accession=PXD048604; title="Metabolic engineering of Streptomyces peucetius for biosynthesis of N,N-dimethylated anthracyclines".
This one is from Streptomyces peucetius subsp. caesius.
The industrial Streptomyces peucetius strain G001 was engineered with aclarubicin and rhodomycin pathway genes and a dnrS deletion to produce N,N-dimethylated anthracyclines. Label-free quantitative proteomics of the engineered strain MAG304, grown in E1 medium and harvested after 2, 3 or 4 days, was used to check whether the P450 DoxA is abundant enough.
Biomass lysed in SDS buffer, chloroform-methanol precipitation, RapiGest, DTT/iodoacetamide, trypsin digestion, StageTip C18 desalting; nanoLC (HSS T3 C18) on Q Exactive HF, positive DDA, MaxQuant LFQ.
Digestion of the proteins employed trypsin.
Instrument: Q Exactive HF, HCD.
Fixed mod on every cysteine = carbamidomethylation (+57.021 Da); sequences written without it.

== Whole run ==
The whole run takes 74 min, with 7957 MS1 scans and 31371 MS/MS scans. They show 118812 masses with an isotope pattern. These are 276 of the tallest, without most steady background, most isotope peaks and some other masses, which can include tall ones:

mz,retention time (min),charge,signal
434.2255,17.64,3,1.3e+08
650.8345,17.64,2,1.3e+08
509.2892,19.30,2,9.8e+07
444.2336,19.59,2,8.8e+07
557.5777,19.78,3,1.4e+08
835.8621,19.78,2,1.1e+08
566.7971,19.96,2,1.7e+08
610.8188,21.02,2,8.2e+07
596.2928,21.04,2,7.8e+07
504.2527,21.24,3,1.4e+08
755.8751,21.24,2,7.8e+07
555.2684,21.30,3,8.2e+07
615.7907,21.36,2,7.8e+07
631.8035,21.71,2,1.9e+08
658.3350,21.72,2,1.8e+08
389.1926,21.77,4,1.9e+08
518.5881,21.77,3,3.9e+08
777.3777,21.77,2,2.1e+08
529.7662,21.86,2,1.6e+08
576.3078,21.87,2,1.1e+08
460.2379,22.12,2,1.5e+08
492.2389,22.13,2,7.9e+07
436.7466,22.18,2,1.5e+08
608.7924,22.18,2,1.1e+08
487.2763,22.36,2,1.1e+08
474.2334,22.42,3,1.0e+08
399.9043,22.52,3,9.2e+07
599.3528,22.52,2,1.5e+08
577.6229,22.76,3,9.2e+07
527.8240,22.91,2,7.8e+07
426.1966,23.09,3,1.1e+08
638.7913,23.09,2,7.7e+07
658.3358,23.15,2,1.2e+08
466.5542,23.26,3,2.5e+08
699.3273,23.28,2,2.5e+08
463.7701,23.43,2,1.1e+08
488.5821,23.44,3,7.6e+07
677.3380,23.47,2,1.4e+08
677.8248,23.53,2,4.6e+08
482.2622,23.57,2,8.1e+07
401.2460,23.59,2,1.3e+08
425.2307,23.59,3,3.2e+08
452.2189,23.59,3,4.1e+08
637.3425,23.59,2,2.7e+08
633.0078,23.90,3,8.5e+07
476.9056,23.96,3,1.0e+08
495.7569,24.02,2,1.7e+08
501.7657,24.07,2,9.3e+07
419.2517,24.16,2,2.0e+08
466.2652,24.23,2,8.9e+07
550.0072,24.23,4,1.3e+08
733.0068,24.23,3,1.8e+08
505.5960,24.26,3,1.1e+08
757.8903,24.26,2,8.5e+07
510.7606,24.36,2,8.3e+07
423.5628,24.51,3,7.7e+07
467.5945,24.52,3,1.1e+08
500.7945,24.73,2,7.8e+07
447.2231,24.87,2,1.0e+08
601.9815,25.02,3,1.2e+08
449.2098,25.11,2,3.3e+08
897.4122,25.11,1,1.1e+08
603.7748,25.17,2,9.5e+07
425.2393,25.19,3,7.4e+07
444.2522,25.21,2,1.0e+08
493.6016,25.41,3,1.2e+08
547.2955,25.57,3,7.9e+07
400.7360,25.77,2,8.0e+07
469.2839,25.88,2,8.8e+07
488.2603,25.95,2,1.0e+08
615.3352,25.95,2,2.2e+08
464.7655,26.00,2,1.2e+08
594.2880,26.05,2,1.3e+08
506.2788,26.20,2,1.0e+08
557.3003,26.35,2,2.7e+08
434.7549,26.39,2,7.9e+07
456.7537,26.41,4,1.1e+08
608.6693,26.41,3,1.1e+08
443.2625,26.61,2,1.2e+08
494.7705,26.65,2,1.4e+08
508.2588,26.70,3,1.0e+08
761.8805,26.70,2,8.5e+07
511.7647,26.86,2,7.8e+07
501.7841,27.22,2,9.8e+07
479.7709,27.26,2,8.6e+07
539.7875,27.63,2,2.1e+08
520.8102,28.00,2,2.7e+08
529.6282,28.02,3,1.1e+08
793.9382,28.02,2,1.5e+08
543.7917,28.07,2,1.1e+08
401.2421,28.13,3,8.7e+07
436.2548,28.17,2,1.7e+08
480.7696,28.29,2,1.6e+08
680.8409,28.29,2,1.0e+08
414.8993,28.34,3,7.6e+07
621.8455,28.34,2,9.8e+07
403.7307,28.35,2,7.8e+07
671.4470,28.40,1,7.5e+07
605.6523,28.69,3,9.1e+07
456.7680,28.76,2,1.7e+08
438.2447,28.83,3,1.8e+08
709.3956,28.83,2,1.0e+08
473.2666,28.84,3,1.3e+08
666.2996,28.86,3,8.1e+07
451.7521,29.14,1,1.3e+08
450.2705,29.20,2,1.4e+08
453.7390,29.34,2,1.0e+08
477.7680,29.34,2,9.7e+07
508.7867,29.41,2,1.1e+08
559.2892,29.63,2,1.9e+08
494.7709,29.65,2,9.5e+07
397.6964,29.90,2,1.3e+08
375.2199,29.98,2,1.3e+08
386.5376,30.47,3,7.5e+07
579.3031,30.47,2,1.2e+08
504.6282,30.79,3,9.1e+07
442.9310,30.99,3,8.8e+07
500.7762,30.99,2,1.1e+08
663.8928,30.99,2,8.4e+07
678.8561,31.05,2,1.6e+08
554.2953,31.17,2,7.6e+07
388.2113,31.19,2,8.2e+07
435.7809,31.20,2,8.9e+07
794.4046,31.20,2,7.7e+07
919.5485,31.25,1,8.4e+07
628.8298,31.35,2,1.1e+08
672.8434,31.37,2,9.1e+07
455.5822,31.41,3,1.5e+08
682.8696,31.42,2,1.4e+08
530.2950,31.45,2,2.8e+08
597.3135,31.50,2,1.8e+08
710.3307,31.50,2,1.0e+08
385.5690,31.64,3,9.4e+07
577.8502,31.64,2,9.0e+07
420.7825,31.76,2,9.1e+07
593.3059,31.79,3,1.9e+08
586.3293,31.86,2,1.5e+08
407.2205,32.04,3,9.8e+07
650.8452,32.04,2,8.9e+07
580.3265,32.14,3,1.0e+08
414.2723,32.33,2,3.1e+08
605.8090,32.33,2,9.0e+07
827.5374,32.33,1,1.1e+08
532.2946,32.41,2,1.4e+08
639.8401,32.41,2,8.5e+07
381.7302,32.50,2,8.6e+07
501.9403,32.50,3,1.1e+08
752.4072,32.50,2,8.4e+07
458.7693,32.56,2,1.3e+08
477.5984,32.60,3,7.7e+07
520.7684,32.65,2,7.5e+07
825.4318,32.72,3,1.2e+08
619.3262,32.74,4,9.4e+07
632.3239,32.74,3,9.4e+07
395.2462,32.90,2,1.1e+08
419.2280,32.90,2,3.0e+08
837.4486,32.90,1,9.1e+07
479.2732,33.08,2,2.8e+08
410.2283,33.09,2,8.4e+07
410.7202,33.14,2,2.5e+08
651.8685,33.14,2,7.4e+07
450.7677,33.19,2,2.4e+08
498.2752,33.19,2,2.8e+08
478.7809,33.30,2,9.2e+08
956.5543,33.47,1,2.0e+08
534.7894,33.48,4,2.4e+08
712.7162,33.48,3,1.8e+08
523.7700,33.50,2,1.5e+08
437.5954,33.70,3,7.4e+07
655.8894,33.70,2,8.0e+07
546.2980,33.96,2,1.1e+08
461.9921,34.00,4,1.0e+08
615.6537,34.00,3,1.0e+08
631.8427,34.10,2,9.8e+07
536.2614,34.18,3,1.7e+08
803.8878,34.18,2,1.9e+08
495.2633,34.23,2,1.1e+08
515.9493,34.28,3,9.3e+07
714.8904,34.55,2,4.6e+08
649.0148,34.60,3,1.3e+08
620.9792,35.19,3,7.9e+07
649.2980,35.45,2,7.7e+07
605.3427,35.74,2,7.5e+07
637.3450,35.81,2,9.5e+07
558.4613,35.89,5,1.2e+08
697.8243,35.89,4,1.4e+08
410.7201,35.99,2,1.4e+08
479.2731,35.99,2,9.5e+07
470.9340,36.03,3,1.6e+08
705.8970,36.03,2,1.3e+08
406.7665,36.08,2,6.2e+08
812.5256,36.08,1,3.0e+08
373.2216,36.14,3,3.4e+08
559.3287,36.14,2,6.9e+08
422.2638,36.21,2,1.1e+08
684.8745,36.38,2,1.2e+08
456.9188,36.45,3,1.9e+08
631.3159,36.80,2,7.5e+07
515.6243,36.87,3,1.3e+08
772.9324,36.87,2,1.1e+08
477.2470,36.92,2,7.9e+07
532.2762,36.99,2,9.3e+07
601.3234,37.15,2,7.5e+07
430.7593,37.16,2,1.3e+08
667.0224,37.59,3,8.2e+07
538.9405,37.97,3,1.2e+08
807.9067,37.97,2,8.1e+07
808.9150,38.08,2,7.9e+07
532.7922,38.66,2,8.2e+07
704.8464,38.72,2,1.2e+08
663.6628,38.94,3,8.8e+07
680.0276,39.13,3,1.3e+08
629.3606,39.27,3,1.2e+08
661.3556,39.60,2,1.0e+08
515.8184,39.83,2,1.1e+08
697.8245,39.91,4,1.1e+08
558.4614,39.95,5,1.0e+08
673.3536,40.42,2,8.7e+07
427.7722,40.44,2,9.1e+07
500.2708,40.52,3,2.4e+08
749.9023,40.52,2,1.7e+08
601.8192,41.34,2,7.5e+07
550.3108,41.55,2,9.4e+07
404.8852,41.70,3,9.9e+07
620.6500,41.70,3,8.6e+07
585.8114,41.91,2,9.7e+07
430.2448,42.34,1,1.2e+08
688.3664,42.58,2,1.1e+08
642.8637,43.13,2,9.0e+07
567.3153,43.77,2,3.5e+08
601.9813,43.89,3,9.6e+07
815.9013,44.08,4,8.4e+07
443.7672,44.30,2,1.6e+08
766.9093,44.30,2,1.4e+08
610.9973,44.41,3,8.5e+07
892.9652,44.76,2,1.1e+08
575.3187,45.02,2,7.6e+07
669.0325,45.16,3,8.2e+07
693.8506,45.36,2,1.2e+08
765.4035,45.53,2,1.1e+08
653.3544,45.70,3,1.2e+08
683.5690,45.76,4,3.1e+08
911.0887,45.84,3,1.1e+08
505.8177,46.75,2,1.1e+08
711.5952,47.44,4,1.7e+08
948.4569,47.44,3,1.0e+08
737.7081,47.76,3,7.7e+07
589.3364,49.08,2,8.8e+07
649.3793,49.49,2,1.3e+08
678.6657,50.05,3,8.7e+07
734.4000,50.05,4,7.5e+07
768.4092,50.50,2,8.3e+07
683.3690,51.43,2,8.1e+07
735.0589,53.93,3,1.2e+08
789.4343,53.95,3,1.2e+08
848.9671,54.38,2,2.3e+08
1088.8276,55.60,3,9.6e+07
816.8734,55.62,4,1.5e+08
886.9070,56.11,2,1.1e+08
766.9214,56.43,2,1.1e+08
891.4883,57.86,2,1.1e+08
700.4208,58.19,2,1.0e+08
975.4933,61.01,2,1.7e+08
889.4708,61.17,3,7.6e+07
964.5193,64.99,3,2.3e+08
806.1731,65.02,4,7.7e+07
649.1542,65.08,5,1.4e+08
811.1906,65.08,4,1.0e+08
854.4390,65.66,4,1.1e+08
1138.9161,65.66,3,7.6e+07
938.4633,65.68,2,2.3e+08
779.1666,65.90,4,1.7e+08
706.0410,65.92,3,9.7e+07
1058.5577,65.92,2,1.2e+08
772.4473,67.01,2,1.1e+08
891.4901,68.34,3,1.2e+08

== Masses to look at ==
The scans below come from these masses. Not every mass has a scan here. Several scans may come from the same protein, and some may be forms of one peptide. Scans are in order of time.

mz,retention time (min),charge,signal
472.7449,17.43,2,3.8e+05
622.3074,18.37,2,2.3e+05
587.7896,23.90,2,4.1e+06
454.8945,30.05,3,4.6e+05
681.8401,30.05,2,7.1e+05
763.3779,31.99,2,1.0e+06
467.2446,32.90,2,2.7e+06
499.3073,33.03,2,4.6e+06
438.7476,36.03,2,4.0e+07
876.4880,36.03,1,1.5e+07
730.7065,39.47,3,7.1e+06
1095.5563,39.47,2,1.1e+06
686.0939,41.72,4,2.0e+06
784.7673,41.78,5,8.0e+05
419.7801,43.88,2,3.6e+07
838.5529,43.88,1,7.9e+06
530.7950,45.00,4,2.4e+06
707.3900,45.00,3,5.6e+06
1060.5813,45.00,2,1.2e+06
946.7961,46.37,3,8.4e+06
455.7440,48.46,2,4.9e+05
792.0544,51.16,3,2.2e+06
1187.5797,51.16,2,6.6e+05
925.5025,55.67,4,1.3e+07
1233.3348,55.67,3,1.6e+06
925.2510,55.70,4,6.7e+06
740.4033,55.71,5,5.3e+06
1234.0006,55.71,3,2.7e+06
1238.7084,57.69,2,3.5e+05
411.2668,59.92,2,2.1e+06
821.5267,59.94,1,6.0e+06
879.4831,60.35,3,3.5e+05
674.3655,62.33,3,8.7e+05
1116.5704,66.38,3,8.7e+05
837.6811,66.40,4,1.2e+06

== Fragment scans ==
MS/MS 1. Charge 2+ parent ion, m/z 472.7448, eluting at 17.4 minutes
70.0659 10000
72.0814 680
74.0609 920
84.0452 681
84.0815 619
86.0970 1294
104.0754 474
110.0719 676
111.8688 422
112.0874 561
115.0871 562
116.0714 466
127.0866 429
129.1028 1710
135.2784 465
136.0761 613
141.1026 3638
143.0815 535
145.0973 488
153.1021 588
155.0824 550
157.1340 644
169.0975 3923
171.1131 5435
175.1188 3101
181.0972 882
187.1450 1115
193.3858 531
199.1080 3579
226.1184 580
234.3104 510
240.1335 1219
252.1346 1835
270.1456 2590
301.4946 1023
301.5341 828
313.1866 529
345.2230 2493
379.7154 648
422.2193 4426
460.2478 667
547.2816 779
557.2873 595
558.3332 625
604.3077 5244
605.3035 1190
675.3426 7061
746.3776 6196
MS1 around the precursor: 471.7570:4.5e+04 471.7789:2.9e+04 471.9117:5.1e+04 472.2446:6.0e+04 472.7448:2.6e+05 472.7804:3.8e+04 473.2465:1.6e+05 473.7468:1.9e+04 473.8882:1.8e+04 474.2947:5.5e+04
Peak assignments: y1 +R = 175.1188, y3 +AV = 345.2230, y4 +D = 460.2478, y5 +S = 547.2816, y6 +G = 604.3077, y7 +A = 675.3426, y8 +A = 746.3776, y9++ +P = 422.2193, b2 +TP = 199.1080, b3 +A = 270.1456, b2-H2O = 181.0972, b3-H2O = 252.1346, a1 = 74.0609, a2 = 171.1131, AA-CO internal = 115.0871, PA-CO internal = 141.1026, AA internal = 143.0815, PA internal = 169.0975, PAA internal = 240.1335, imm(P) = 70.0659, imm(V) = 72.0814, imm(R-NH3) = 112.0874
Putative peptide: TPAAGSDAVR
ID confidence: 0.99

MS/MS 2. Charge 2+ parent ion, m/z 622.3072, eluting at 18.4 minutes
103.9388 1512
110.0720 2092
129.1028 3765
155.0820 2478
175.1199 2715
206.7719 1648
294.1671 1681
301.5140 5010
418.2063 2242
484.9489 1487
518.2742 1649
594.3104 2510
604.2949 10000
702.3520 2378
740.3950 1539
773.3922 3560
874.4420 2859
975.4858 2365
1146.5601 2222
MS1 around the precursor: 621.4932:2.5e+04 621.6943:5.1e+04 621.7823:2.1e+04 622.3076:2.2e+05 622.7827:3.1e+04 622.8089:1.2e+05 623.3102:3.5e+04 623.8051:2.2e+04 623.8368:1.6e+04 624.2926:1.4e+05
Peak assignments: y1 +R = 175.1199, y4 +GAD = 418.2063, y7 +NAV = 702.3520, y8 +A = 773.3922, y9 +T = 874.4420, y10 +T = 975.4858, y12 +GN = 1146.5601, b2 +PG = 155.0820
Putative peptide: PGNTTANAVGADR
ID confidence: 0.99

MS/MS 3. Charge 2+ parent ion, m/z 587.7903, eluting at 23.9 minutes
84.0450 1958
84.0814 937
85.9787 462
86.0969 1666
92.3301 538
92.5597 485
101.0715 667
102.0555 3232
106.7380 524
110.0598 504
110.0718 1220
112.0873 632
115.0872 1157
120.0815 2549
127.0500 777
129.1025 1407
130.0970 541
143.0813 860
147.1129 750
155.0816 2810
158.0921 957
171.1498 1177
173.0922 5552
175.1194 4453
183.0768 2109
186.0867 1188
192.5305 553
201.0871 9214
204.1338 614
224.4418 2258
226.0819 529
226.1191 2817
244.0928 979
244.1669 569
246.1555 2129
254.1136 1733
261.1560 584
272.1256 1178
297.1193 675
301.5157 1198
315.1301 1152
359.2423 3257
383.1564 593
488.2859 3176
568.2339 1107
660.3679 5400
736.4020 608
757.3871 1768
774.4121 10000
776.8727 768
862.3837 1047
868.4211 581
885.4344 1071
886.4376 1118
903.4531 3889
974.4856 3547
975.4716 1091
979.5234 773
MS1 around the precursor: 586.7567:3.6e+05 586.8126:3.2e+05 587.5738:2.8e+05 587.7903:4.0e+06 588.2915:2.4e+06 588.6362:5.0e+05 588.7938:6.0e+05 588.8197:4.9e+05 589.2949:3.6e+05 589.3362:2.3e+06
Peak assignments: y1 +R = 175.1194, y2 +A = 246.1555, y3 +L = 359.2423, y4 +E = 488.2859, y6 +AT = 660.3679, y7 +N = 774.4121, y8 +E = 903.4531, y9 +A = 974.4856, b2 +EA = 201.0871, b3 +A = 272.1256, y1-NH3 = 158.0921, y7-NH3 = 757.3871, y8-H2O = 885.4344, y8-NH3 = 886.4376, b2-H2O = 183.0768, b3-H2O = 254.1136, b4-H2O = 383.1564, b6-H2O = 568.2339, a1 = 102.0555, a2 = 173.0922, AA-CO internal = 115.0872, AA internal = 143.0813, NA internal = 186.0867, EN-H2O internal = 226.0819, EN internal = 244.0928, AEN-H2O internal = 297.1193, AEN internal = 315.1301, imm(E-H2O) = 84.0450, imm(L/I) = 86.0969, imm(R-NH3) = 112.0873
Putative peptide: EAAENATELAR
ID confidence: 0.99

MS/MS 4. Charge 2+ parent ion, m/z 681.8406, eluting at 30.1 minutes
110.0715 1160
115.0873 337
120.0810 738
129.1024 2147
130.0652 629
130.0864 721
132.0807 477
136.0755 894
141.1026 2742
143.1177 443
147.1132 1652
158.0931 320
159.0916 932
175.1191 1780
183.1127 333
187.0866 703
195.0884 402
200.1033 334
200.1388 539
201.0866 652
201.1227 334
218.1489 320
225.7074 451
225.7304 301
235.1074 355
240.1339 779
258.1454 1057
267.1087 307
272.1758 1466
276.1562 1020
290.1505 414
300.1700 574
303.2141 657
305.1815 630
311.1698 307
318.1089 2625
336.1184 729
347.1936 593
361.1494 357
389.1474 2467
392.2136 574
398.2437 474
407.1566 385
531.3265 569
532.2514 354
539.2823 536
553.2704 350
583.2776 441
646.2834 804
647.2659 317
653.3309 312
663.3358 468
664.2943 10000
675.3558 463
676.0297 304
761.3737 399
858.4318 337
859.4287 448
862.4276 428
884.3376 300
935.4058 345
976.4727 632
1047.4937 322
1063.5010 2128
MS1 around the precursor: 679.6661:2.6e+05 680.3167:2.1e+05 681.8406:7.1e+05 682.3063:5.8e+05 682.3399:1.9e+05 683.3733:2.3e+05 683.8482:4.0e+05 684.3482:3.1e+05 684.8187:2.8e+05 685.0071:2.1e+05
Peak assignments: y1 +K = 147.1132, y2 +R = 303.2141, y4 +LD = 531.3265, y6 +DD = 761.3737, y7 +T = 862.4276, y8 +N = 976.4727, y9 +S = 1063.5010, y9++ = 532.2514, b2 +LW = 300.1700, y1-H2O = 129.1024, y1-NH3 = 130.0864, a2 = 272.1758, imm(W) = 159.0916
Putative peptide: LWSNTDDLDRK
ID confidence: 0.99

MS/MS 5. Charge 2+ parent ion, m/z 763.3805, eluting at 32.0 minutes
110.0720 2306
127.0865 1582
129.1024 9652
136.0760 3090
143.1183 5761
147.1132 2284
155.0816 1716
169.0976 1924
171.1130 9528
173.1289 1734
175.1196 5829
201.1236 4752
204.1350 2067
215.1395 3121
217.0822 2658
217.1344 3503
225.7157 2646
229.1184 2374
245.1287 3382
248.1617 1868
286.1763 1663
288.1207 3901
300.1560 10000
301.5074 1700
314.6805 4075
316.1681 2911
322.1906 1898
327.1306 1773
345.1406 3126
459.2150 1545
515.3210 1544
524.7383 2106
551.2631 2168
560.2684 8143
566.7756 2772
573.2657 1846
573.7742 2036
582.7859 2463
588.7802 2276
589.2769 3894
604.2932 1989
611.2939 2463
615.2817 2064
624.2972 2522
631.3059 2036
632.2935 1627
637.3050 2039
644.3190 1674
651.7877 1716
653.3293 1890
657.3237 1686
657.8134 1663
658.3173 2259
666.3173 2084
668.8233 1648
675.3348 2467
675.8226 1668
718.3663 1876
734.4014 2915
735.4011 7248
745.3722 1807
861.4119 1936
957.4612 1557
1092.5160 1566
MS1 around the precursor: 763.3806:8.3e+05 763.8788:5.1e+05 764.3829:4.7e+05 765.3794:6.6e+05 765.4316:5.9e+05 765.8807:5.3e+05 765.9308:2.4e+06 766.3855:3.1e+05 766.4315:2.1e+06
Peak assignments: nothing assigned
Putative peptide: not identified

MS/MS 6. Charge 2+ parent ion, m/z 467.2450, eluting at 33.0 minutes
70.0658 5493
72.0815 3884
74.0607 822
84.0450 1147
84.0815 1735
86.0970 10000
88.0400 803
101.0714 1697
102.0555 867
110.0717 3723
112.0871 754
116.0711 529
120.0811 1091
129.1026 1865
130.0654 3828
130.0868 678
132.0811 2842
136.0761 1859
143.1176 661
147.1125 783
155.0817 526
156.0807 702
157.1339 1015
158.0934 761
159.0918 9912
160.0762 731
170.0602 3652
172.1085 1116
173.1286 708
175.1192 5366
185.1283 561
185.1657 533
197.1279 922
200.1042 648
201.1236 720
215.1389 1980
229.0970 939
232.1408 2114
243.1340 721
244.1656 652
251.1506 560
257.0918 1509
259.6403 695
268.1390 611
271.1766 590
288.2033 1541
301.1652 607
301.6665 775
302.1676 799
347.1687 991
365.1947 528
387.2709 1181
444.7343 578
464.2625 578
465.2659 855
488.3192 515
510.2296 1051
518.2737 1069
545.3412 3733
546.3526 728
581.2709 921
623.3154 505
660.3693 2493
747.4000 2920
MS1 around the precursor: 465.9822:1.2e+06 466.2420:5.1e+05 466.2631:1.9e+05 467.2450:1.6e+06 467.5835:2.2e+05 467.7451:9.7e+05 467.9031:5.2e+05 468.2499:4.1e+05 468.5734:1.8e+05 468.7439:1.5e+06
Peak assignments: y1 +R = 175.1192, y2 +L = 288.2033, y3 +V = 387.2709, y4 +T = 488.3192, y5 +G = 545.3412, y6 +D = 660.3693, y7 +S = 747.4000, y1-NH3 = 158.0934, y2-NH3 = 271.1766, y7-H2O++ = 365.1947, TV-CO internal = 173.1286, TV internal = 201.1236, imm(V) = 72.0815, imm(T) = 74.0607, imm(L/I) = 86.0970, imm(D) = 88.0400, imm(R-NH3) = 112.0871, imm(W) = 159.0918
Putative peptide: WSDGTVLR
ID confidence: 0.99

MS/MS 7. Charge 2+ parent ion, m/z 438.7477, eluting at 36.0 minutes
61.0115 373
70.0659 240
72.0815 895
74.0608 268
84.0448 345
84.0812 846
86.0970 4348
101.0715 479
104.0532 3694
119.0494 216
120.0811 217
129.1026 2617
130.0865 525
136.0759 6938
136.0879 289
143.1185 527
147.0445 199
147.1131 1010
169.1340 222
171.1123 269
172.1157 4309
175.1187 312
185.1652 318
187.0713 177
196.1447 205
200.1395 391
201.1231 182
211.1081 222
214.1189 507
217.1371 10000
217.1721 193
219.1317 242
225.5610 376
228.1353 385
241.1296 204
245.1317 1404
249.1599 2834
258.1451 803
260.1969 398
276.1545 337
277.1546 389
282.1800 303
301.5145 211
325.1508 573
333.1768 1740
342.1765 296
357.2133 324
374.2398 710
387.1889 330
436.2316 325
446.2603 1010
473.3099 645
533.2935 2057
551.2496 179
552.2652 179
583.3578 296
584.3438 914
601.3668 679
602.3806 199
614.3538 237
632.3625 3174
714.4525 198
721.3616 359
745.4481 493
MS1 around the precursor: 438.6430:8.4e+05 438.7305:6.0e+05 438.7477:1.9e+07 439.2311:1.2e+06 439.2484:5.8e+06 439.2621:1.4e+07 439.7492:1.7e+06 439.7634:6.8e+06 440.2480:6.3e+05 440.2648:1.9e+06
Peak assignments: y1 +K = 147.1131, y2 +E = 276.1545, y3 +G = 333.1768, y4 +L = 446.2603, y5 +S = 533.2935, y6 +V = 632.3625, y7 +I = 745.4481, b2 +MI = 245.1317, y1-H2O = 129.1026, y1-NH3 = 130.0865, y2-H2O = 258.1451, y6-H2O = 614.3538, a2 = 217.1371, LG-CO internal = 143.1185, LG internal = 171.1123, GE internal = 187.0713, SL internal = 201.1231, VSLG internal = 357.2133, SLGE internal = 387.1889, imm(V) = 72.0815, imm(E-H2O) = 84.0448, imm(K-NH3) = 84.0812, imm(L/I) = 86.0970, imm(M) = 104.0532
Putative peptide: MIVSLGEK
ID confidence: 0.99

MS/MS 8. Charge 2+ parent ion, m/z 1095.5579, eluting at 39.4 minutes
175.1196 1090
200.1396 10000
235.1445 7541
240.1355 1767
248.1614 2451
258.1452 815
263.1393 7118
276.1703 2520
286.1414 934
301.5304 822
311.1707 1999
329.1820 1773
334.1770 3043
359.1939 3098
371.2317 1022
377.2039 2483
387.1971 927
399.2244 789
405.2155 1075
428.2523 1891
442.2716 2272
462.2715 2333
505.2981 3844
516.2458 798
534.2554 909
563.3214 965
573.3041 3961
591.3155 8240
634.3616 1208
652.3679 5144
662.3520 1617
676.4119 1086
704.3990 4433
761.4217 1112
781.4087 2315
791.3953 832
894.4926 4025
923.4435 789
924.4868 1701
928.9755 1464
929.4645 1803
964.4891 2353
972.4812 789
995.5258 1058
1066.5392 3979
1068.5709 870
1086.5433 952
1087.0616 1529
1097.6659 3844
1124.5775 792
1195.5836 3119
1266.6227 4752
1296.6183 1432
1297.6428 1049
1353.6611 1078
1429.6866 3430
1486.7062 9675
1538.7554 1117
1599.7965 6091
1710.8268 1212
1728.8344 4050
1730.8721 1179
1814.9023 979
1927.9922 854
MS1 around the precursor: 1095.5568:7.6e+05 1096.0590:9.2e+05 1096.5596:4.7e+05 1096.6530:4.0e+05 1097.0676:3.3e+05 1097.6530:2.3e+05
Peak assignments: y2 +TK = 248.1614, y3 +E = 377.2039, y4 +K = 505.2981, y5 +F = 652.3679, y6 +E = 781.4087, y7 +I = 894.4926, y9 +GD = 1066.5392, y10 +E = 1195.5836, y11 +A = 1266.6227, y12 +Y = 1429.6866, y13 +G = 1486.7062, y14 +L = 1599.7965, y15 +E = 1728.8344, y16++ +K = 928.9755, y17++ +A = 964.4891, b2 +YV = 263.1393, b3 +A = 334.1770, b4 +K = 462.2715, b5 +E = 591.3155, b6 +L = 704.3990, b7 +G = 761.4217, b8 +Y = 924.4868, b9 +A = 995.5258, b10 +E = 1124.5775, b12 +GD = 1296.6183, b14 +IE = 1538.7554, y3-H2O = 359.1939, y5-H2O = 634.3616, y14-H2O++ = 791.3953, y15-H2O = 1710.8268, b5-H2O = 573.3041, a2 = 235.1445, a5 = 563.3214, precursor-H2O++ = 1086.5433, AK internal = 200.1396, KE-H2O internal = 240.1355, KE internal = 258.1452, FK internal = 276.1703, GDI internal = 286.1414, AKE-H2O internal = 311.1707, AKE internal = 329.1820, KEL internal = 371.2317, EFK internal = 405.2155, VAKE internal = 428.2523, EFKE internal = 534.2554
Putative peptide: YVAKELGYAEGDIEFKETK
ID confidence: 0.99

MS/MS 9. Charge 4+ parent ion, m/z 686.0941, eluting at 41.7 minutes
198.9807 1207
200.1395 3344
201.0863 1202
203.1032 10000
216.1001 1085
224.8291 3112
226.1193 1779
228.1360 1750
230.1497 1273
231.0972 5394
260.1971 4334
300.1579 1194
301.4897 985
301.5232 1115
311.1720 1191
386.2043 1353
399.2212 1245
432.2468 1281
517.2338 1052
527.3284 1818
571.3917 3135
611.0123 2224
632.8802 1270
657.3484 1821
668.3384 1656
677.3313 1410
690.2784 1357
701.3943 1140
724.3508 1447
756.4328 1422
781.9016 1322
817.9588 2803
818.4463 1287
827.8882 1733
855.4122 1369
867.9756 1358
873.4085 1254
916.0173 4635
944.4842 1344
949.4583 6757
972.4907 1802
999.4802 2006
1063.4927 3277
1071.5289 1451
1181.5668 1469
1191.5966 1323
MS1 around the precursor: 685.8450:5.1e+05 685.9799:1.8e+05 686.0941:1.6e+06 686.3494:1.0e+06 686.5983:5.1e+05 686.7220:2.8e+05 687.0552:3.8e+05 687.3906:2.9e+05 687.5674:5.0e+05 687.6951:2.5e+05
Peak assignments: y2 +LK = 260.1971, y4 +GD = 432.2468, y6 +YE = 724.3508, y8 +PQ = 949.4583, y9 +N = 1063.4927, y10 +K = 1191.5966, b2 +TE = 231.0972, a2 = 203.1032
Putative peptide: TETDGDRISQVVFTKNPQYEGDLK picked at isotope +1
ID confidence: 0.90

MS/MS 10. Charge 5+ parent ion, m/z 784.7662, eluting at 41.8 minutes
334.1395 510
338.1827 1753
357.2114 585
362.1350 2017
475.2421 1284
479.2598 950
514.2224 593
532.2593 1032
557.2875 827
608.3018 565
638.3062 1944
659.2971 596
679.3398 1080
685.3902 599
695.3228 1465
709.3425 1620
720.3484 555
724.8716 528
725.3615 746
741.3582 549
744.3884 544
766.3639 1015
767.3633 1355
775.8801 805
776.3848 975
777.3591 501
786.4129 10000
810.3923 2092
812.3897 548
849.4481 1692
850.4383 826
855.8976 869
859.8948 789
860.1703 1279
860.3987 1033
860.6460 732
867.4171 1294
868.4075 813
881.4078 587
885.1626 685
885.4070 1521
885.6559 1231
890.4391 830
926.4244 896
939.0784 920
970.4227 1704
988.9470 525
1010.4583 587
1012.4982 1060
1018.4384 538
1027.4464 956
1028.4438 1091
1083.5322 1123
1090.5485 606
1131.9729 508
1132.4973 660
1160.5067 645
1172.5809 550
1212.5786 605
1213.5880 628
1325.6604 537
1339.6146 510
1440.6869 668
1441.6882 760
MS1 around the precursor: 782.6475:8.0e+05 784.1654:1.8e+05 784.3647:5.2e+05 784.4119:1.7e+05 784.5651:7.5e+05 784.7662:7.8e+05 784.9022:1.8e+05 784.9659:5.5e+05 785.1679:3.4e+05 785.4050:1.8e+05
Peak assignments: nothing assigned
Putative peptide: unknown

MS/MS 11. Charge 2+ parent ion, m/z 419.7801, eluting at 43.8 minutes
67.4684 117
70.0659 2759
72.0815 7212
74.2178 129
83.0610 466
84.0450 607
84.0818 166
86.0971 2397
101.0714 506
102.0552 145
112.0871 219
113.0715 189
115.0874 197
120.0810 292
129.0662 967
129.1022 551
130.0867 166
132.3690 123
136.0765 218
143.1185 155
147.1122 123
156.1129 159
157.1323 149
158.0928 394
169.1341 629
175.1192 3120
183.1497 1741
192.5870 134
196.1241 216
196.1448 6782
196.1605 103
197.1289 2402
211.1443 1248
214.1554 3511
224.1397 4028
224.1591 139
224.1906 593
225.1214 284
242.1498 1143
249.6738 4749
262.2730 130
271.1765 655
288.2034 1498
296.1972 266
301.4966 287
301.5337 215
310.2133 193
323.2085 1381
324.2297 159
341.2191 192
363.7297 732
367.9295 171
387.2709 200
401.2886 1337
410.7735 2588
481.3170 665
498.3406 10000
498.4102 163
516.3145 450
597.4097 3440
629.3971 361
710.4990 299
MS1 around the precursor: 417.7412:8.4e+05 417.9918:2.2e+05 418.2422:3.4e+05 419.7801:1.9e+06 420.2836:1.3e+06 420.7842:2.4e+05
Peak assignments: y1 +R = 175.1192, y2 +L = 288.2034, y3 +I = 401.2886, y4 +P = 498.3406, y4++ = 249.6738, y5 +V = 597.4097, y6 +I = 710.4990, b2 +QI = 242.1498, b3 +V = 341.2191, y1-NH3 = 158.0928, y2-NH3 = 271.1765, y4-NH3 = 481.3170, b2-H2O = 224.1397, b2-NH3 = 225.1214, b3-H2O = 323.2085, a1 = 101.0714, a2 = 214.1554, precursor-H2O++ = 410.7735, VP-CO internal = 169.1341, PI-CO internal = 183.1497, VP internal = 197.1289, PI internal = 211.1443, IVP internal = 310.2133, PIL internal = 324.2297, imm(P) = 70.0659, imm(V) = 72.0815, imm(Q-NH3) = 84.0450, imm(L/I) = 86.0971, imm(R-NH3) = 112.0871
Putative peptide: QIVPILR
ID confidence: 0.99

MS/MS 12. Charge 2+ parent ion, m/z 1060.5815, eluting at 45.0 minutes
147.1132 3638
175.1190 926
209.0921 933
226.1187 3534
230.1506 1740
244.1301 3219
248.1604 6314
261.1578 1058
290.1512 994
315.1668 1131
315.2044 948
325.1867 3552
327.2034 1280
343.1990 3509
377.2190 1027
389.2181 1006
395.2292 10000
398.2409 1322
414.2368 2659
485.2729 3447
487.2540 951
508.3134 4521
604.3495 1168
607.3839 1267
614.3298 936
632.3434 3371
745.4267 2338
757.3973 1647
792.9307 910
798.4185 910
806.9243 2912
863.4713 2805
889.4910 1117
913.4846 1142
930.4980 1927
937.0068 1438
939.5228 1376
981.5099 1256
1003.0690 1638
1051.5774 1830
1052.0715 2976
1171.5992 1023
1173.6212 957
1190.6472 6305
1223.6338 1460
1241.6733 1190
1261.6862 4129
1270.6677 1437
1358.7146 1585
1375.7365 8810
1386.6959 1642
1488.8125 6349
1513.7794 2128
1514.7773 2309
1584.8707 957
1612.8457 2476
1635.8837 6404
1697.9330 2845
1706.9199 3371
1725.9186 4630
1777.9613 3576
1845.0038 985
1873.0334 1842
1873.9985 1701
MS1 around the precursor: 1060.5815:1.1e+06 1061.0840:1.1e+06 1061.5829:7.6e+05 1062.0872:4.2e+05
Peak assignments: y1 +K = 147.1132, y2 +T = 248.1604, y3 +F = 395.2292, y4 +I = 508.3134, y5 +V = 607.3839, y10 = 1190.6472, y11 +A = 1261.6862, y12 +N = 1375.7365, y13 +I = 1488.8125, y14 +F = 1635.8837, y15 +A = 1706.9199, y16 +A = 1777.9613, y16++ = 889.4910, y18++ +KV = 1003.0690, b2 +DK = 244.1301, b3 +V = 343.1990, b4 +A = 414.2368, b5 +A = 485.2729, b6 +F = 632.3434, b7 +I = 745.4267, b9 +NA = 930.4980, b14 = 1513.7794, b14++ = 757.3973, b15 +V = 1612.8457, b15++ = 806.9243, b16 +I = 1725.9186, b16++ = 863.4713, b17++ +F = 937.0068, y2-H2O = 230.1506, y3-H2O = 377.2190, y10-NH3 = 1173.6212, y12-NH3 = 1358.7146, b2-H2O = 226.1187, b3-H2O = 325.1867, b6-H2O = 614.3298, b9-NH3 = 913.4846, b15-NH3++ = 798.4185, a3 = 315.2044, a6 = 604.3495, a16 = 1697.9330, precursor-H2O++ = 1051.5774, precursor-NH3++ = 1052.0715, FI internal = 261.1578, AAF internal = 290.1512, VAAF internal = 389.2181, b14 iso1 = 1514.7773
Putative peptide: DKVAAFINAPSRNEVIFTK
ID confidence: 0.99

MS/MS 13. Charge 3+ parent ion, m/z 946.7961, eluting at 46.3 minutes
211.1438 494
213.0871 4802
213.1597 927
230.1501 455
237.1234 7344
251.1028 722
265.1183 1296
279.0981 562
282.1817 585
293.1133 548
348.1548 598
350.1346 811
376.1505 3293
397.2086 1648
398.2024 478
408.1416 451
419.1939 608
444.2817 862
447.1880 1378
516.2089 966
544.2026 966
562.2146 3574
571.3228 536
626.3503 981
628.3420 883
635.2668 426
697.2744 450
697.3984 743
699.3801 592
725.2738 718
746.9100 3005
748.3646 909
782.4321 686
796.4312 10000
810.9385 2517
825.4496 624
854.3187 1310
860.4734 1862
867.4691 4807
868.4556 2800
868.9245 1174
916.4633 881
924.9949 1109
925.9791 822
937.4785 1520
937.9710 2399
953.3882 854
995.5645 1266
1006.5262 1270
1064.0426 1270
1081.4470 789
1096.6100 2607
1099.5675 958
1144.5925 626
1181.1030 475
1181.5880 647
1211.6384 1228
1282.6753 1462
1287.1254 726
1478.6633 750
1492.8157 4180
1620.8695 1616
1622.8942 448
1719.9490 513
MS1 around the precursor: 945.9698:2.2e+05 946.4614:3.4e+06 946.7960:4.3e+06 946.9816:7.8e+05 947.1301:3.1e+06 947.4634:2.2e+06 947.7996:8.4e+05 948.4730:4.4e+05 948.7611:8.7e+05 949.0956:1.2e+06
Peak assignments: y5 = 571.3228, y6 +G = 628.3420, y7 +A = 699.3801, y8 +P = 796.4312, y9 +A = 867.4691, y10 +K = 995.5645, y11 +T = 1096.6100, y12 +D = 1211.6384, y13 +A = 1282.6753, y15 +PI = 1492.8157, y15++ = 746.9100, y16++ +A = 782.4321, y17 +G = 1620.8695, y17++ = 810.9385, y18 +V = 1719.9490, y18++ = 860.4734, y19++ +E = 924.9949, y20++ +Y = 1006.5262, y21++ +D = 1064.0426, y22++ +A = 1099.5675, y25++ +PDY = 1287.1254, b2 +TY = 265.1183, a2 = 237.1234, PI internal = 211.1438, PD internal = 213.0871, TK internal = 230.1501, DY-CO internal = 251.1028, DY internal = 279.0981, API internal = 282.1817, YE internal = 293.1133, DYA internal = 350.1346, YPD internal = 376.1505, PIAD internal = 397.2086, DYE internal = 408.1416, PDYA internal = 447.1880, PDYAD internal = 562.2146, PIADTK internal = 626.3503, PDYADY internal = 725.2738
Putative peptide: TYPDYADYEVGAPIADTKAPAGPVAER picked at isotope +1
ID confidence: 0.99

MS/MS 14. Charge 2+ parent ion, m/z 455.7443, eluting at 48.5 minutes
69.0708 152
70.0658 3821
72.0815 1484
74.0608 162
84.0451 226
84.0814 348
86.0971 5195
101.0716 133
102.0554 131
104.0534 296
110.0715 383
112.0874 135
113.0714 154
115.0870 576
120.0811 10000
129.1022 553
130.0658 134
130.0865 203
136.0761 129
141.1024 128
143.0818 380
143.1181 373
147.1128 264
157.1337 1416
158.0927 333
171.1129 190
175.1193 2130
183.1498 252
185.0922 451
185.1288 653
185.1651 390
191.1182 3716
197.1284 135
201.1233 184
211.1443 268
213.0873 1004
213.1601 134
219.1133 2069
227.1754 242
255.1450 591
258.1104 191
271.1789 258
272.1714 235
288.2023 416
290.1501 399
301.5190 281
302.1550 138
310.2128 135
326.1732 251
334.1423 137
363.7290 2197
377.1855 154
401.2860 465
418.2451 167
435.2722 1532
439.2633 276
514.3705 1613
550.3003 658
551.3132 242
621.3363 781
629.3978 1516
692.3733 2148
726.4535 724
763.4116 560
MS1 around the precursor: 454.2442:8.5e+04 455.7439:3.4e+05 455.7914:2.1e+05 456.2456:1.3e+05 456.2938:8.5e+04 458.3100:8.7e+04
Peak assignments: y1 +R = 175.1193, y2 +L = 288.2023, y3 +F = 435.2722, y4 +D = 550.3003, y5 +A = 621.3363, y6 +A = 692.3733, y7 +A = 763.4116, b2 +FA = 219.1133, b3 +A = 290.1501, y1-NH3 = 158.0927, y2-NH3 = 271.1789, y3-NH3 = 418.2451, a2 = 191.1182, AA-CO internal = 115.0870, AA internal = 143.0818, AAD internal = 258.1104, ADF internal = 334.1423, imm(L/I) = 86.0971, imm(R-NH3) = 112.0874, imm(F) = 120.0811
Putative peptide: FAAADFLR
ID confidence: 0.99

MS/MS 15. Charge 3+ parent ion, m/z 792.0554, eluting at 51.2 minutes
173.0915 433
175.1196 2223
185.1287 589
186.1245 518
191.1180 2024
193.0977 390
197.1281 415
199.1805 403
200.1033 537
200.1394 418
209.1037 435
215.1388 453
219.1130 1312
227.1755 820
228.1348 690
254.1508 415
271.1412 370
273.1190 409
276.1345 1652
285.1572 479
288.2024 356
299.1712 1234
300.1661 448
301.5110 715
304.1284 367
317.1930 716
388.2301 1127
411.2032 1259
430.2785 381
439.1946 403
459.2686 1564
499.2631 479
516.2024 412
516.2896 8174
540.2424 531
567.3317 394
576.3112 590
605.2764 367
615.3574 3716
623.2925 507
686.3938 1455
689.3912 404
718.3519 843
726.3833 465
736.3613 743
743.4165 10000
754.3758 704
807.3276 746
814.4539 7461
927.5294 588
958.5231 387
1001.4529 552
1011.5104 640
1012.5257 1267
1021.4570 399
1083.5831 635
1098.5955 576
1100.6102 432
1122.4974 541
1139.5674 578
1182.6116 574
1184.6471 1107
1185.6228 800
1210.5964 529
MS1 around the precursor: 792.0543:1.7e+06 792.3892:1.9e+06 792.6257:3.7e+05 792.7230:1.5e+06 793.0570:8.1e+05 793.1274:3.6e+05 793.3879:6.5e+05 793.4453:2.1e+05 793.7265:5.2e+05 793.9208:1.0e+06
Peak assignments: y1 +R = 175.1196, y3 +AA = 317.1930, y4 +A = 388.2301, y5 +A = 459.2686, y6 +G = 516.2896, y7 +V = 615.3574, y8 +A = 686.3938, y9 +G = 743.4165, y10 +A = 814.4539, y11 +L = 927.5294, y13 +GN = 1098.5955, b2 +AF = 219.1130, b3 +G = 276.1345, b4 +Y = 439.1946, b5 +T = 540.2424, b7 +TL = 754.3758, y3-NH3 = 300.1661, y6-NH3 = 499.2631, y9-NH3 = 726.3833, b7-H2O = 736.3613, a2 = 191.1180, a4 = 411.2032, LA internal = 185.1287, TL-H2O internal = 197.1281, AGA internal = 200.1033, NL-CO internal = 200.1394, TL internal = 215.1388, NL internal = 228.1348, GAAA internal = 271.1412, TGN internal = 273.1190, GNL internal = 285.1572, NLA internal = 299.1712
Putative peptide: AFGYTTLSCSSTGNLAGAVGAAAAR
ID confidence: 0.99

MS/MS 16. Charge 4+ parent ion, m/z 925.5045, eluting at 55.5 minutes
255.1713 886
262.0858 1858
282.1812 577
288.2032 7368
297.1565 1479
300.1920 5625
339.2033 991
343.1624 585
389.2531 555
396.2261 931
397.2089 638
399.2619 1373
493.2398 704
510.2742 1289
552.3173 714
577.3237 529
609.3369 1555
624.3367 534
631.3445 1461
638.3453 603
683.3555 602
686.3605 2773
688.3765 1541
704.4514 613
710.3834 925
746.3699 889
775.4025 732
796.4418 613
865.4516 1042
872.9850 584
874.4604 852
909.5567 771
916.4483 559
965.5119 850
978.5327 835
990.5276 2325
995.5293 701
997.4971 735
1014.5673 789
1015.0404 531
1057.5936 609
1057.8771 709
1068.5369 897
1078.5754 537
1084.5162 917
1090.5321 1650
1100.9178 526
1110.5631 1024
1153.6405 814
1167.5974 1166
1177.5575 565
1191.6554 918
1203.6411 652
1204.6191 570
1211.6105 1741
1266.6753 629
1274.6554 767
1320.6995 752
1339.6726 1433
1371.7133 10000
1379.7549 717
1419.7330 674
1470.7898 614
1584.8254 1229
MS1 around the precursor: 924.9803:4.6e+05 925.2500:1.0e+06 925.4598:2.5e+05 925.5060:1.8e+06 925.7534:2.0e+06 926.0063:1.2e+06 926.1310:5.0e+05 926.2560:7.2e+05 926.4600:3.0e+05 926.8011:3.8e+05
Peak assignments: y2 +LR = 288.2032, y5 +VED = 631.3445, y6 +D = 746.3699, y7 +K = 874.4604, y9 +SE = 1090.5321, y10 +L = 1203.6411, y11 +A = 1274.6554, y12 +P = 1371.7133, y12++ = 686.3605, y13 +V = 1470.7898, y14 +N = 1584.8254, y17+++ +AAV = 609.3369, y19++ +PG = 990.5276, b3 +SIV = 300.1920, b4 +V = 399.2619, b22++ = 1057.5936, b3-H2O = 282.1812, b7-H2O = 624.3367, PGAA internal = 297.1565, LPGA internal = 339.2033, VEGG internal = 343.1624, PGAAV internal = 396.2261
Putative peptide: SIVVEGGVISDHKGINLPGAAVNVPALSEKDVEDLR picked at isotope +1
ID confidence: 0.90

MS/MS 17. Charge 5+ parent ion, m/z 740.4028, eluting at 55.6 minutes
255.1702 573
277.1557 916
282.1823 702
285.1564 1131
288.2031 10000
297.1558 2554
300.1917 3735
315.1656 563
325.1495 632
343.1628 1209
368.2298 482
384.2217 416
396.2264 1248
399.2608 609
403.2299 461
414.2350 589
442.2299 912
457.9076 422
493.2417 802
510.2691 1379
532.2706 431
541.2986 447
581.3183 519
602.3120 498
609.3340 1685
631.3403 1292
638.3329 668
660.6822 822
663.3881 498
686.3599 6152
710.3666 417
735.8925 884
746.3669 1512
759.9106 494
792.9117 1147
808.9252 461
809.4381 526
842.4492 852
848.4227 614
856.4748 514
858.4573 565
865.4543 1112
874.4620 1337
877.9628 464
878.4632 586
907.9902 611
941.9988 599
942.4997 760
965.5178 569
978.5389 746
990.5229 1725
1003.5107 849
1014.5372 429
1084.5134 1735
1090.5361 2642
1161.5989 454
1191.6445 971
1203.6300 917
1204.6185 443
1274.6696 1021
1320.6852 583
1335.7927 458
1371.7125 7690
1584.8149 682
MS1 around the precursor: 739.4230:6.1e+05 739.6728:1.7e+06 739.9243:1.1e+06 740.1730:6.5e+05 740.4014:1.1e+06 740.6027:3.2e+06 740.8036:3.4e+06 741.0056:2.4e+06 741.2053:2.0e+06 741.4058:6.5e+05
Peak assignments: y2 +LR = 288.2031, y3 +D = 403.2299, y4 +E = 532.2706, y5 +V = 631.3403, y6 +D = 746.3669, y7 +K = 874.4620, y8 +E = 1003.5107, y9 +S = 1090.5361, y10 +L = 1203.6300, y10++ = 602.3120, y11 +A = 1274.6696, y12 +P = 1371.7125, y12++ = 686.3599, y12+++ = 457.9076, y13++ +V = 735.8925, y14 +N = 1584.8149, y14++ = 792.9117, y15++ +V = 842.4492, y16++ +A = 877.9628, y17+++ +A = 609.3340, y18++ +G = 941.9988, y19++ +P = 990.5229, y19+++ = 660.6822, b3 +SIV = 300.1917, b4 +V = 399.2608, b3-H2O = 282.1823, GIN internal = 285.1564, PGAA internal = 297.1558, VEGG internal = 343.1628, AVNV internal = 384.2217, PGAAV internal = 396.2264, PGAAVN internal = 510.2691, y16++ iso1 = 878.4632, y18++ iso1 = 942.4997
Putative peptide: SIVVEGGVISDHKGINLPGAAVNVPALSEKDVEDLR
ID confidence: 0.99

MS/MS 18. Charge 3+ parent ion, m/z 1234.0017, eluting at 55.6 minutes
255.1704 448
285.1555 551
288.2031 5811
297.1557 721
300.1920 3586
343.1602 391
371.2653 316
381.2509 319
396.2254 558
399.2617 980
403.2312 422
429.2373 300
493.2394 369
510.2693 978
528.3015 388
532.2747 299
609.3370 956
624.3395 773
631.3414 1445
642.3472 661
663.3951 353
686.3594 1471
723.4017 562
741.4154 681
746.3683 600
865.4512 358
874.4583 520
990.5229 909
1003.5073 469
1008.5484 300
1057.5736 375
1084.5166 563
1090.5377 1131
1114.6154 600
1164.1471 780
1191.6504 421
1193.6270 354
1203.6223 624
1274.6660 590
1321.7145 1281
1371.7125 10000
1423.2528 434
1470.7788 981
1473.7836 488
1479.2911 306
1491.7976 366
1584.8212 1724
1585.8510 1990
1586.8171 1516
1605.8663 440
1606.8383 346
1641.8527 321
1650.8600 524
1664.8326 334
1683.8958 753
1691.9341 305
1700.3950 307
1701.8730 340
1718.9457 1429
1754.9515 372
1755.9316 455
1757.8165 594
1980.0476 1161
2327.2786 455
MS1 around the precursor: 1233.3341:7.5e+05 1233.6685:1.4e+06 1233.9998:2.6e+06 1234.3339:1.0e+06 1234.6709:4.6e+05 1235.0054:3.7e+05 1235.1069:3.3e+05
Peak assignments: y2 +LR = 288.2031, y3 +D = 403.2312, y4 +E = 532.2747, y5 +V = 631.3414, y6 +D = 746.3683, y7 +K = 874.4583, y8 +E = 1003.5073, y9 +S = 1090.5377, y10 +L = 1203.6223, y11 +A = 1274.6660, y12 +P = 1371.7125, y12++ = 686.3594, y13 +V = 1470.7788, y14 +N = 1584.8212, y15 +V = 1683.8958, y16 +A = 1754.9515, y19 +PGA = 1980.0476, y19++ = 990.5229, y28++ = 1479.2911, y31++ +GGV = 1585.8510, b3 +SIV = 300.1920, b4 +V = 399.2617, b5 +E = 528.3015, b7 +GG = 642.3472, b8 +V = 741.4154, b12 = 1193.6270, b13 +K = 1321.7145, b16 +GIN = 1605.8663, b17 +L = 1718.9457, b22++ = 1057.5736, b23++ +N = 1114.6154, b24 +V = 2327.2786, b24++ = 1164.1471, y32-NH3++ = 1641.8527, b4-H2O = 381.2509, b7-H2O = 624.3395, b8-H2O = 723.4017, a4 = 371.2653, GIN internal = 285.1555, PGAA internal = 297.1557, VEGG internal = 343.1602, PGAAV internal = 396.2254, PGAAVN internal = 510.2693
Putative peptide: SIVVEGGVISDHKGINLPGAAVNVPALSEKDVEDLR picked at isotope +2
ID confidence: 0.99

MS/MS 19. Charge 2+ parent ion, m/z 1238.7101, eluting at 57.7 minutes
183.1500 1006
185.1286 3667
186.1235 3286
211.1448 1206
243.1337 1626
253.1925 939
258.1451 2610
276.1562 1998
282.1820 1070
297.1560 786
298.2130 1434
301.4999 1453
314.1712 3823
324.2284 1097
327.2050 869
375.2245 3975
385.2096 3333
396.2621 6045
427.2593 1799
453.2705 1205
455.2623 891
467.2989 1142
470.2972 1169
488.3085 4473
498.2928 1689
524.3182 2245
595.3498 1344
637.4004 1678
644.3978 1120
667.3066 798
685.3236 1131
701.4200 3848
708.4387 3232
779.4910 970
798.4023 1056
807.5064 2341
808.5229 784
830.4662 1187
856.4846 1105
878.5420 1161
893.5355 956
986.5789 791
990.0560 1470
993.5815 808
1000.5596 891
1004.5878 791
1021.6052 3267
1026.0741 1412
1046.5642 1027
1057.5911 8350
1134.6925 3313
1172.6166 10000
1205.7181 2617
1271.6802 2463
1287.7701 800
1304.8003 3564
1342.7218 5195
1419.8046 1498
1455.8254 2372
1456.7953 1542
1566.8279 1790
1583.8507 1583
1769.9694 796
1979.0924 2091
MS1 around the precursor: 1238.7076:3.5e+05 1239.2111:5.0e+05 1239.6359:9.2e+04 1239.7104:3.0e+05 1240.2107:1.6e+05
Peak assignments: nothing assigned
Putative peptide: no reliable match

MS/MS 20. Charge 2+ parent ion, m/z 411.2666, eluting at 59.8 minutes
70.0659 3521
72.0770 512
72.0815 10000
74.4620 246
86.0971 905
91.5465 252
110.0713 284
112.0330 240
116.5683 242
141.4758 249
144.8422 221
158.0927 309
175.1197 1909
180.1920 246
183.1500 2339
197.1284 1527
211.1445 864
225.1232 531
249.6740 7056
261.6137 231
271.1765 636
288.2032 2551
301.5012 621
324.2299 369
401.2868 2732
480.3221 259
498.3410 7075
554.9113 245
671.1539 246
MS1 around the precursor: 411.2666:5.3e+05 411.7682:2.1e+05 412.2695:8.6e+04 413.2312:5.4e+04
Relative to scan 11, the neutral mass is about 17.03 Da lighter. Recurring here: scan 11's y1, y2, y3, y4 and y4++. Shifted by that mass: scan 11's b2 to 225.1232.
Peak assignments: y1 +R = 175.1197, y2 +L = 288.2032, y3 +I = 401.2868, y4 +P = 498.3410, y4++ = 249.6740, b2 +[Gln->pyro-Glu]-QI = 225.1232, y1-NH3 = 158.0927, y2-NH3 = 271.1765, a2 = 197.1284, PI-CO internal = 183.1500, PI internal = 211.1445, PIL internal = 324.2299, imm(P) = 70.0659, imm(V) = 72.0815, imm(L/I) = 86.0971
Putative peptide: [Gln->pyro-Glu]-QIVPILR
ID confidence: 0.98

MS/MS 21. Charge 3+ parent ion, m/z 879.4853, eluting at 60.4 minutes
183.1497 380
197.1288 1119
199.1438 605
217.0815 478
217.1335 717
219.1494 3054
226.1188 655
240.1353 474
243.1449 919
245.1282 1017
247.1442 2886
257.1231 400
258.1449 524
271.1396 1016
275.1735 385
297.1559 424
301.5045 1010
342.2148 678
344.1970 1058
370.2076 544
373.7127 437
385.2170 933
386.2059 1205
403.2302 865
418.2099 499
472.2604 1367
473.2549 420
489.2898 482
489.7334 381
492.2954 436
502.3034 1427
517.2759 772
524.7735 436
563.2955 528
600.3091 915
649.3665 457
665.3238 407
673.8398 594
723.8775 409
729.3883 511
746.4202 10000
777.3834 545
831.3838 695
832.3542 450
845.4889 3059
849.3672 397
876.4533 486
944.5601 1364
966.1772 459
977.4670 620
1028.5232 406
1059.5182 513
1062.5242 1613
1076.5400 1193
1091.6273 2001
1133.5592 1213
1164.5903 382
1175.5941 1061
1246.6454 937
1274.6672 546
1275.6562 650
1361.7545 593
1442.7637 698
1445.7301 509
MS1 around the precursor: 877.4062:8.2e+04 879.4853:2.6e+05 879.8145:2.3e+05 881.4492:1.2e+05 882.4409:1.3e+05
Peak assignments: y2 +QK = 275.1735, y3 +Q = 403.2302, y4 +V = 502.3034, y5 +F = 649.3665, y6 +P = 746.4202, y6++ = 373.7127, y7 +V = 845.4889, y8 +V = 944.5601, y9 +F = 1091.6273, y13 = 1361.7545, b2 +VF = 247.1442, b8 = 849.3672, b9 +K = 977.4670, b10 +V = 1076.5400, b11 +V = 1175.5941, b12 +V = 1274.6672, b15 +GGG = 1445.7301, y2-NH3 = 258.1449, y3-H2O = 385.2170, y3-NH3 = 386.2059, y6-NH3 = 729.3883, b8-NH3 = 832.3542, b10-NH3 = 1059.5182, a2 = 219.1494, VP internal = 197.1288, VV internal = 199.1438, TD internal = 217.0815, PF-CO internal = 217.1335, PF internal = 245.1282, QQ internal = 257.1231, VGGG internal = 271.1396, VPF internal = 344.1970
Putative peptide: VFTDNSGQKVVVGGGVFVVPFVQQK picked at isotope +1
ID confidence: 0.99

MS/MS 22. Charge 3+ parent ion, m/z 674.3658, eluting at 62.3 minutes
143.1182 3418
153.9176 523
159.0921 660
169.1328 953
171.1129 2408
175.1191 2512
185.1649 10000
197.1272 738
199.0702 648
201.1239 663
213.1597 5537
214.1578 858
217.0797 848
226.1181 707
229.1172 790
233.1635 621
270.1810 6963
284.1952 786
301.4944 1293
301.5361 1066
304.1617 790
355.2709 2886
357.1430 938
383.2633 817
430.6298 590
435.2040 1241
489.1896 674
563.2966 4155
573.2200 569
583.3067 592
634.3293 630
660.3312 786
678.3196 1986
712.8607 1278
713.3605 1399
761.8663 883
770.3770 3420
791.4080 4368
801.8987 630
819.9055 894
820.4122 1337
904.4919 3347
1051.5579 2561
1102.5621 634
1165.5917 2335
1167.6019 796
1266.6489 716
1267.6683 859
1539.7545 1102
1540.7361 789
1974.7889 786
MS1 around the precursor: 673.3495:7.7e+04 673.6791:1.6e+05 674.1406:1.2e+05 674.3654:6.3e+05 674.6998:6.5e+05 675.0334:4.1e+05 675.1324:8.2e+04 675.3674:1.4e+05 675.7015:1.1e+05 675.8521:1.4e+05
Peak assignments: y1 +R = 175.1191, y2 +E = 304.1617, y3 +M = 435.2040, y4 +K = 563.2966, y5 +D = 678.3196, y6 +L = 791.4080, y7 +I = 904.4919, y8 +F = 1051.5579, y9 +N = 1165.5917, y9++ = 583.3067, y10 +T = 1266.6489, y12++ +GT = 712.8607, y13 +N[Deamidated] = 1539.7545, y13++ = 770.3770, y14++ +V = 819.9055, b2 +VL = 213.1597, b3 +G = 270.1810, b4 +I = 383.2633, y13-NH3++ = 761.8663, a2 = 185.1649, a4 = 355.2709, LG-CO internal = 143.1182, LG internal = 171.1129, LD-CO internal = 201.1239, LD internal = 229.1172, LGI internal = 284.1952, y12++ iso1 = 713.3605, y14++ iso1 = 820.4122
Putative peptide: VLGIVN[Deamidated]GTTNFILDKMER
ID confidence: 0.90

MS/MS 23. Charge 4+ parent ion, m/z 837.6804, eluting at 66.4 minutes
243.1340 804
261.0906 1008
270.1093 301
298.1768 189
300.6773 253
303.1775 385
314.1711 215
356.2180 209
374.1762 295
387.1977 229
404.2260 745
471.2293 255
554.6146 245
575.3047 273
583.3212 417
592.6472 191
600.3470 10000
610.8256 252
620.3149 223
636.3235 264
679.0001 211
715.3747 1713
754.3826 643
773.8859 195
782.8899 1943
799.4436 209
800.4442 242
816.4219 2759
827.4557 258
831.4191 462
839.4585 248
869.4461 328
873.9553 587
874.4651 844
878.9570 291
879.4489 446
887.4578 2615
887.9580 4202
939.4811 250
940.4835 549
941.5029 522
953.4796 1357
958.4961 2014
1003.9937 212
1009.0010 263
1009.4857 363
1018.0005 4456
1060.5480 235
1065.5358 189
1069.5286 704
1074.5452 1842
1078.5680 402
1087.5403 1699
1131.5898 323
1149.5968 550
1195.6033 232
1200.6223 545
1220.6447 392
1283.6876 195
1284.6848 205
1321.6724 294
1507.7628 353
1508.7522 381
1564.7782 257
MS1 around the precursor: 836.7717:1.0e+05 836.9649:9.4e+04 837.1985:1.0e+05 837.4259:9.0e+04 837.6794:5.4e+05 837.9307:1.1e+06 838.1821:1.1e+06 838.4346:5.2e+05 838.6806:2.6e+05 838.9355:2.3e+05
Peak assignments: y3 +GAR = 303.1775, y4 +T = 404.2260, y6 +PV = 600.3470, y6++ = 300.6773, y7 +D = 715.3747, y8 +T = 816.4219, y9 +A = 887.4578, y10 +A = 958.4961, y11 +E = 1087.5403, y12 +I = 1200.6223, b7 = 827.4557, b8 +N = 941.5029, b9 +H = 1078.5680, b10 +A = 1149.5968, b10++ = 575.3047, b11 +A = 1220.6447, b11++ = 610.8256, b12 +T = 1321.6724, b14 +GE = 1507.7628, b14++ = 754.3826, b15 +G = 1564.7782, b15++ = 782.8899, b16++ +P = 831.4191, b16+++ = 554.6146, b17++ +L = 887.9580, b18++ +M = 953.4796, b19++ +E = 1018.0005, b19+++ = 679.0001, b20++ +L = 1074.5452, b22++ +IE = 1195.6033, y4-NH3 = 387.1977, y6-NH3 = 583.3212, y9-H2O = 869.4461, y10-H2O = 940.4835, y11-H2O = 1069.5286, y29-H2O++ = 1508.7522, b9-H2O = 1060.5480, b10-H2O = 1131.5898, b15-H2O++ = 773.8859, b17-H2O++ = 878.9570, b17-NH3++ = 879.4489, b19-H2O++ = 1009.0010, b19-NH3++ = 1009.4857, b20-H2O++ = 1065.5358, EI internal = 243.1340, ME internal = 261.0906, PVT internal = 298.1768, IEA internal = 314.1711, ELI internal = 356.2180, LME internal = 374.1762, PLME internal = 471.2293
Putative peptide: LVTEIRDNHAATGEGPLMELIEAATDPVTGAR
ID confidence: 0.99

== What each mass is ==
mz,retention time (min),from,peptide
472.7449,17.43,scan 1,TPAAGSDAVR
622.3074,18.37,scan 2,PGNTTANAVGADR
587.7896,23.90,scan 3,EAAENATELAR
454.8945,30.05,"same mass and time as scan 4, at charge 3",LWSNTDDLDRK
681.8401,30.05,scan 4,LWSNTDDLDRK
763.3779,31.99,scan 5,unassigned
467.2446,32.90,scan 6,WSDGTVLR
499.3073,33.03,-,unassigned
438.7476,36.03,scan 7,MIVSLGEK
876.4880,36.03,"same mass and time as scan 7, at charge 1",MIVSLGEK
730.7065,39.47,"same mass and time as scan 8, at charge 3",YVAKELGYAEGDIEFKETK
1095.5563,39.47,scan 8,YVAKELGYAEGDIEFKETK
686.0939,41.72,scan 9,TETDGDRISQVVFTKNPQYEGDLK picked at isotope +1
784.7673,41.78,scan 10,unassigned
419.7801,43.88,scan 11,QIVPILR
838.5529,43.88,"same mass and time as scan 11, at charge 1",QIVPILR
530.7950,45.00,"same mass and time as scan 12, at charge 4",DKVAAFINAPSRNEVIFTK
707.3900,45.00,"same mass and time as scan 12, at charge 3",DKVAAFINAPSRNEVIFTK
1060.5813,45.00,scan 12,DKVAAFINAPSRNEVIFTK
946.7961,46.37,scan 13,TYPDYADYEVGAPIADTKAPAGPVAER picked at isotope +1
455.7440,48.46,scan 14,FAAADFLR
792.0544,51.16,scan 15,AFGYTTLSCSSTGNLAGAVGAAAAR
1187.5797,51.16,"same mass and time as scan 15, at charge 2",AFGYTTLSCSSTGNLAGAVGAAAAR
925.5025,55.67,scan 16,SIVVEGGVISDHKGINLPGAAVNVPALSEKDVEDLR picked at isotope +1
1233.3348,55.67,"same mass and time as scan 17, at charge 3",SIVVEGGVISDHKGINLPGAAVNVPALSEKDVEDLR
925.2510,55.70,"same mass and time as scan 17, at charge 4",SIVVEGGVISDHKGINLPGAAVNVPALSEKDVEDLR
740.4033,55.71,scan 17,SIVVEGGVISDHKGINLPGAAVNVPALSEKDVEDLR
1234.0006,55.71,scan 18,SIVVEGGVISDHKGINLPGAAVNVPALSEKDVEDLR picked at isotope +2
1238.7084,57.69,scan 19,unassigned
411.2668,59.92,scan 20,[Gln->pyro-Glu]-QIVPILR
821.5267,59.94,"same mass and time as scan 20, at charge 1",[Gln->pyro-Glu]-QIVPILR
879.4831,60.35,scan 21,VFTDNSGQKVVVGGGVFVVPFVQQK picked at isotope +1
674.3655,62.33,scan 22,VLGIVN[Deamidated]GTTNFILDKMER
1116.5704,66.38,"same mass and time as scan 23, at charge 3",LVTEIRDNHAATGEGPLMELIEAATDPVTGAR
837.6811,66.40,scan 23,LVTEIRDNHAATGEGPLMELIEAATDPVTGAR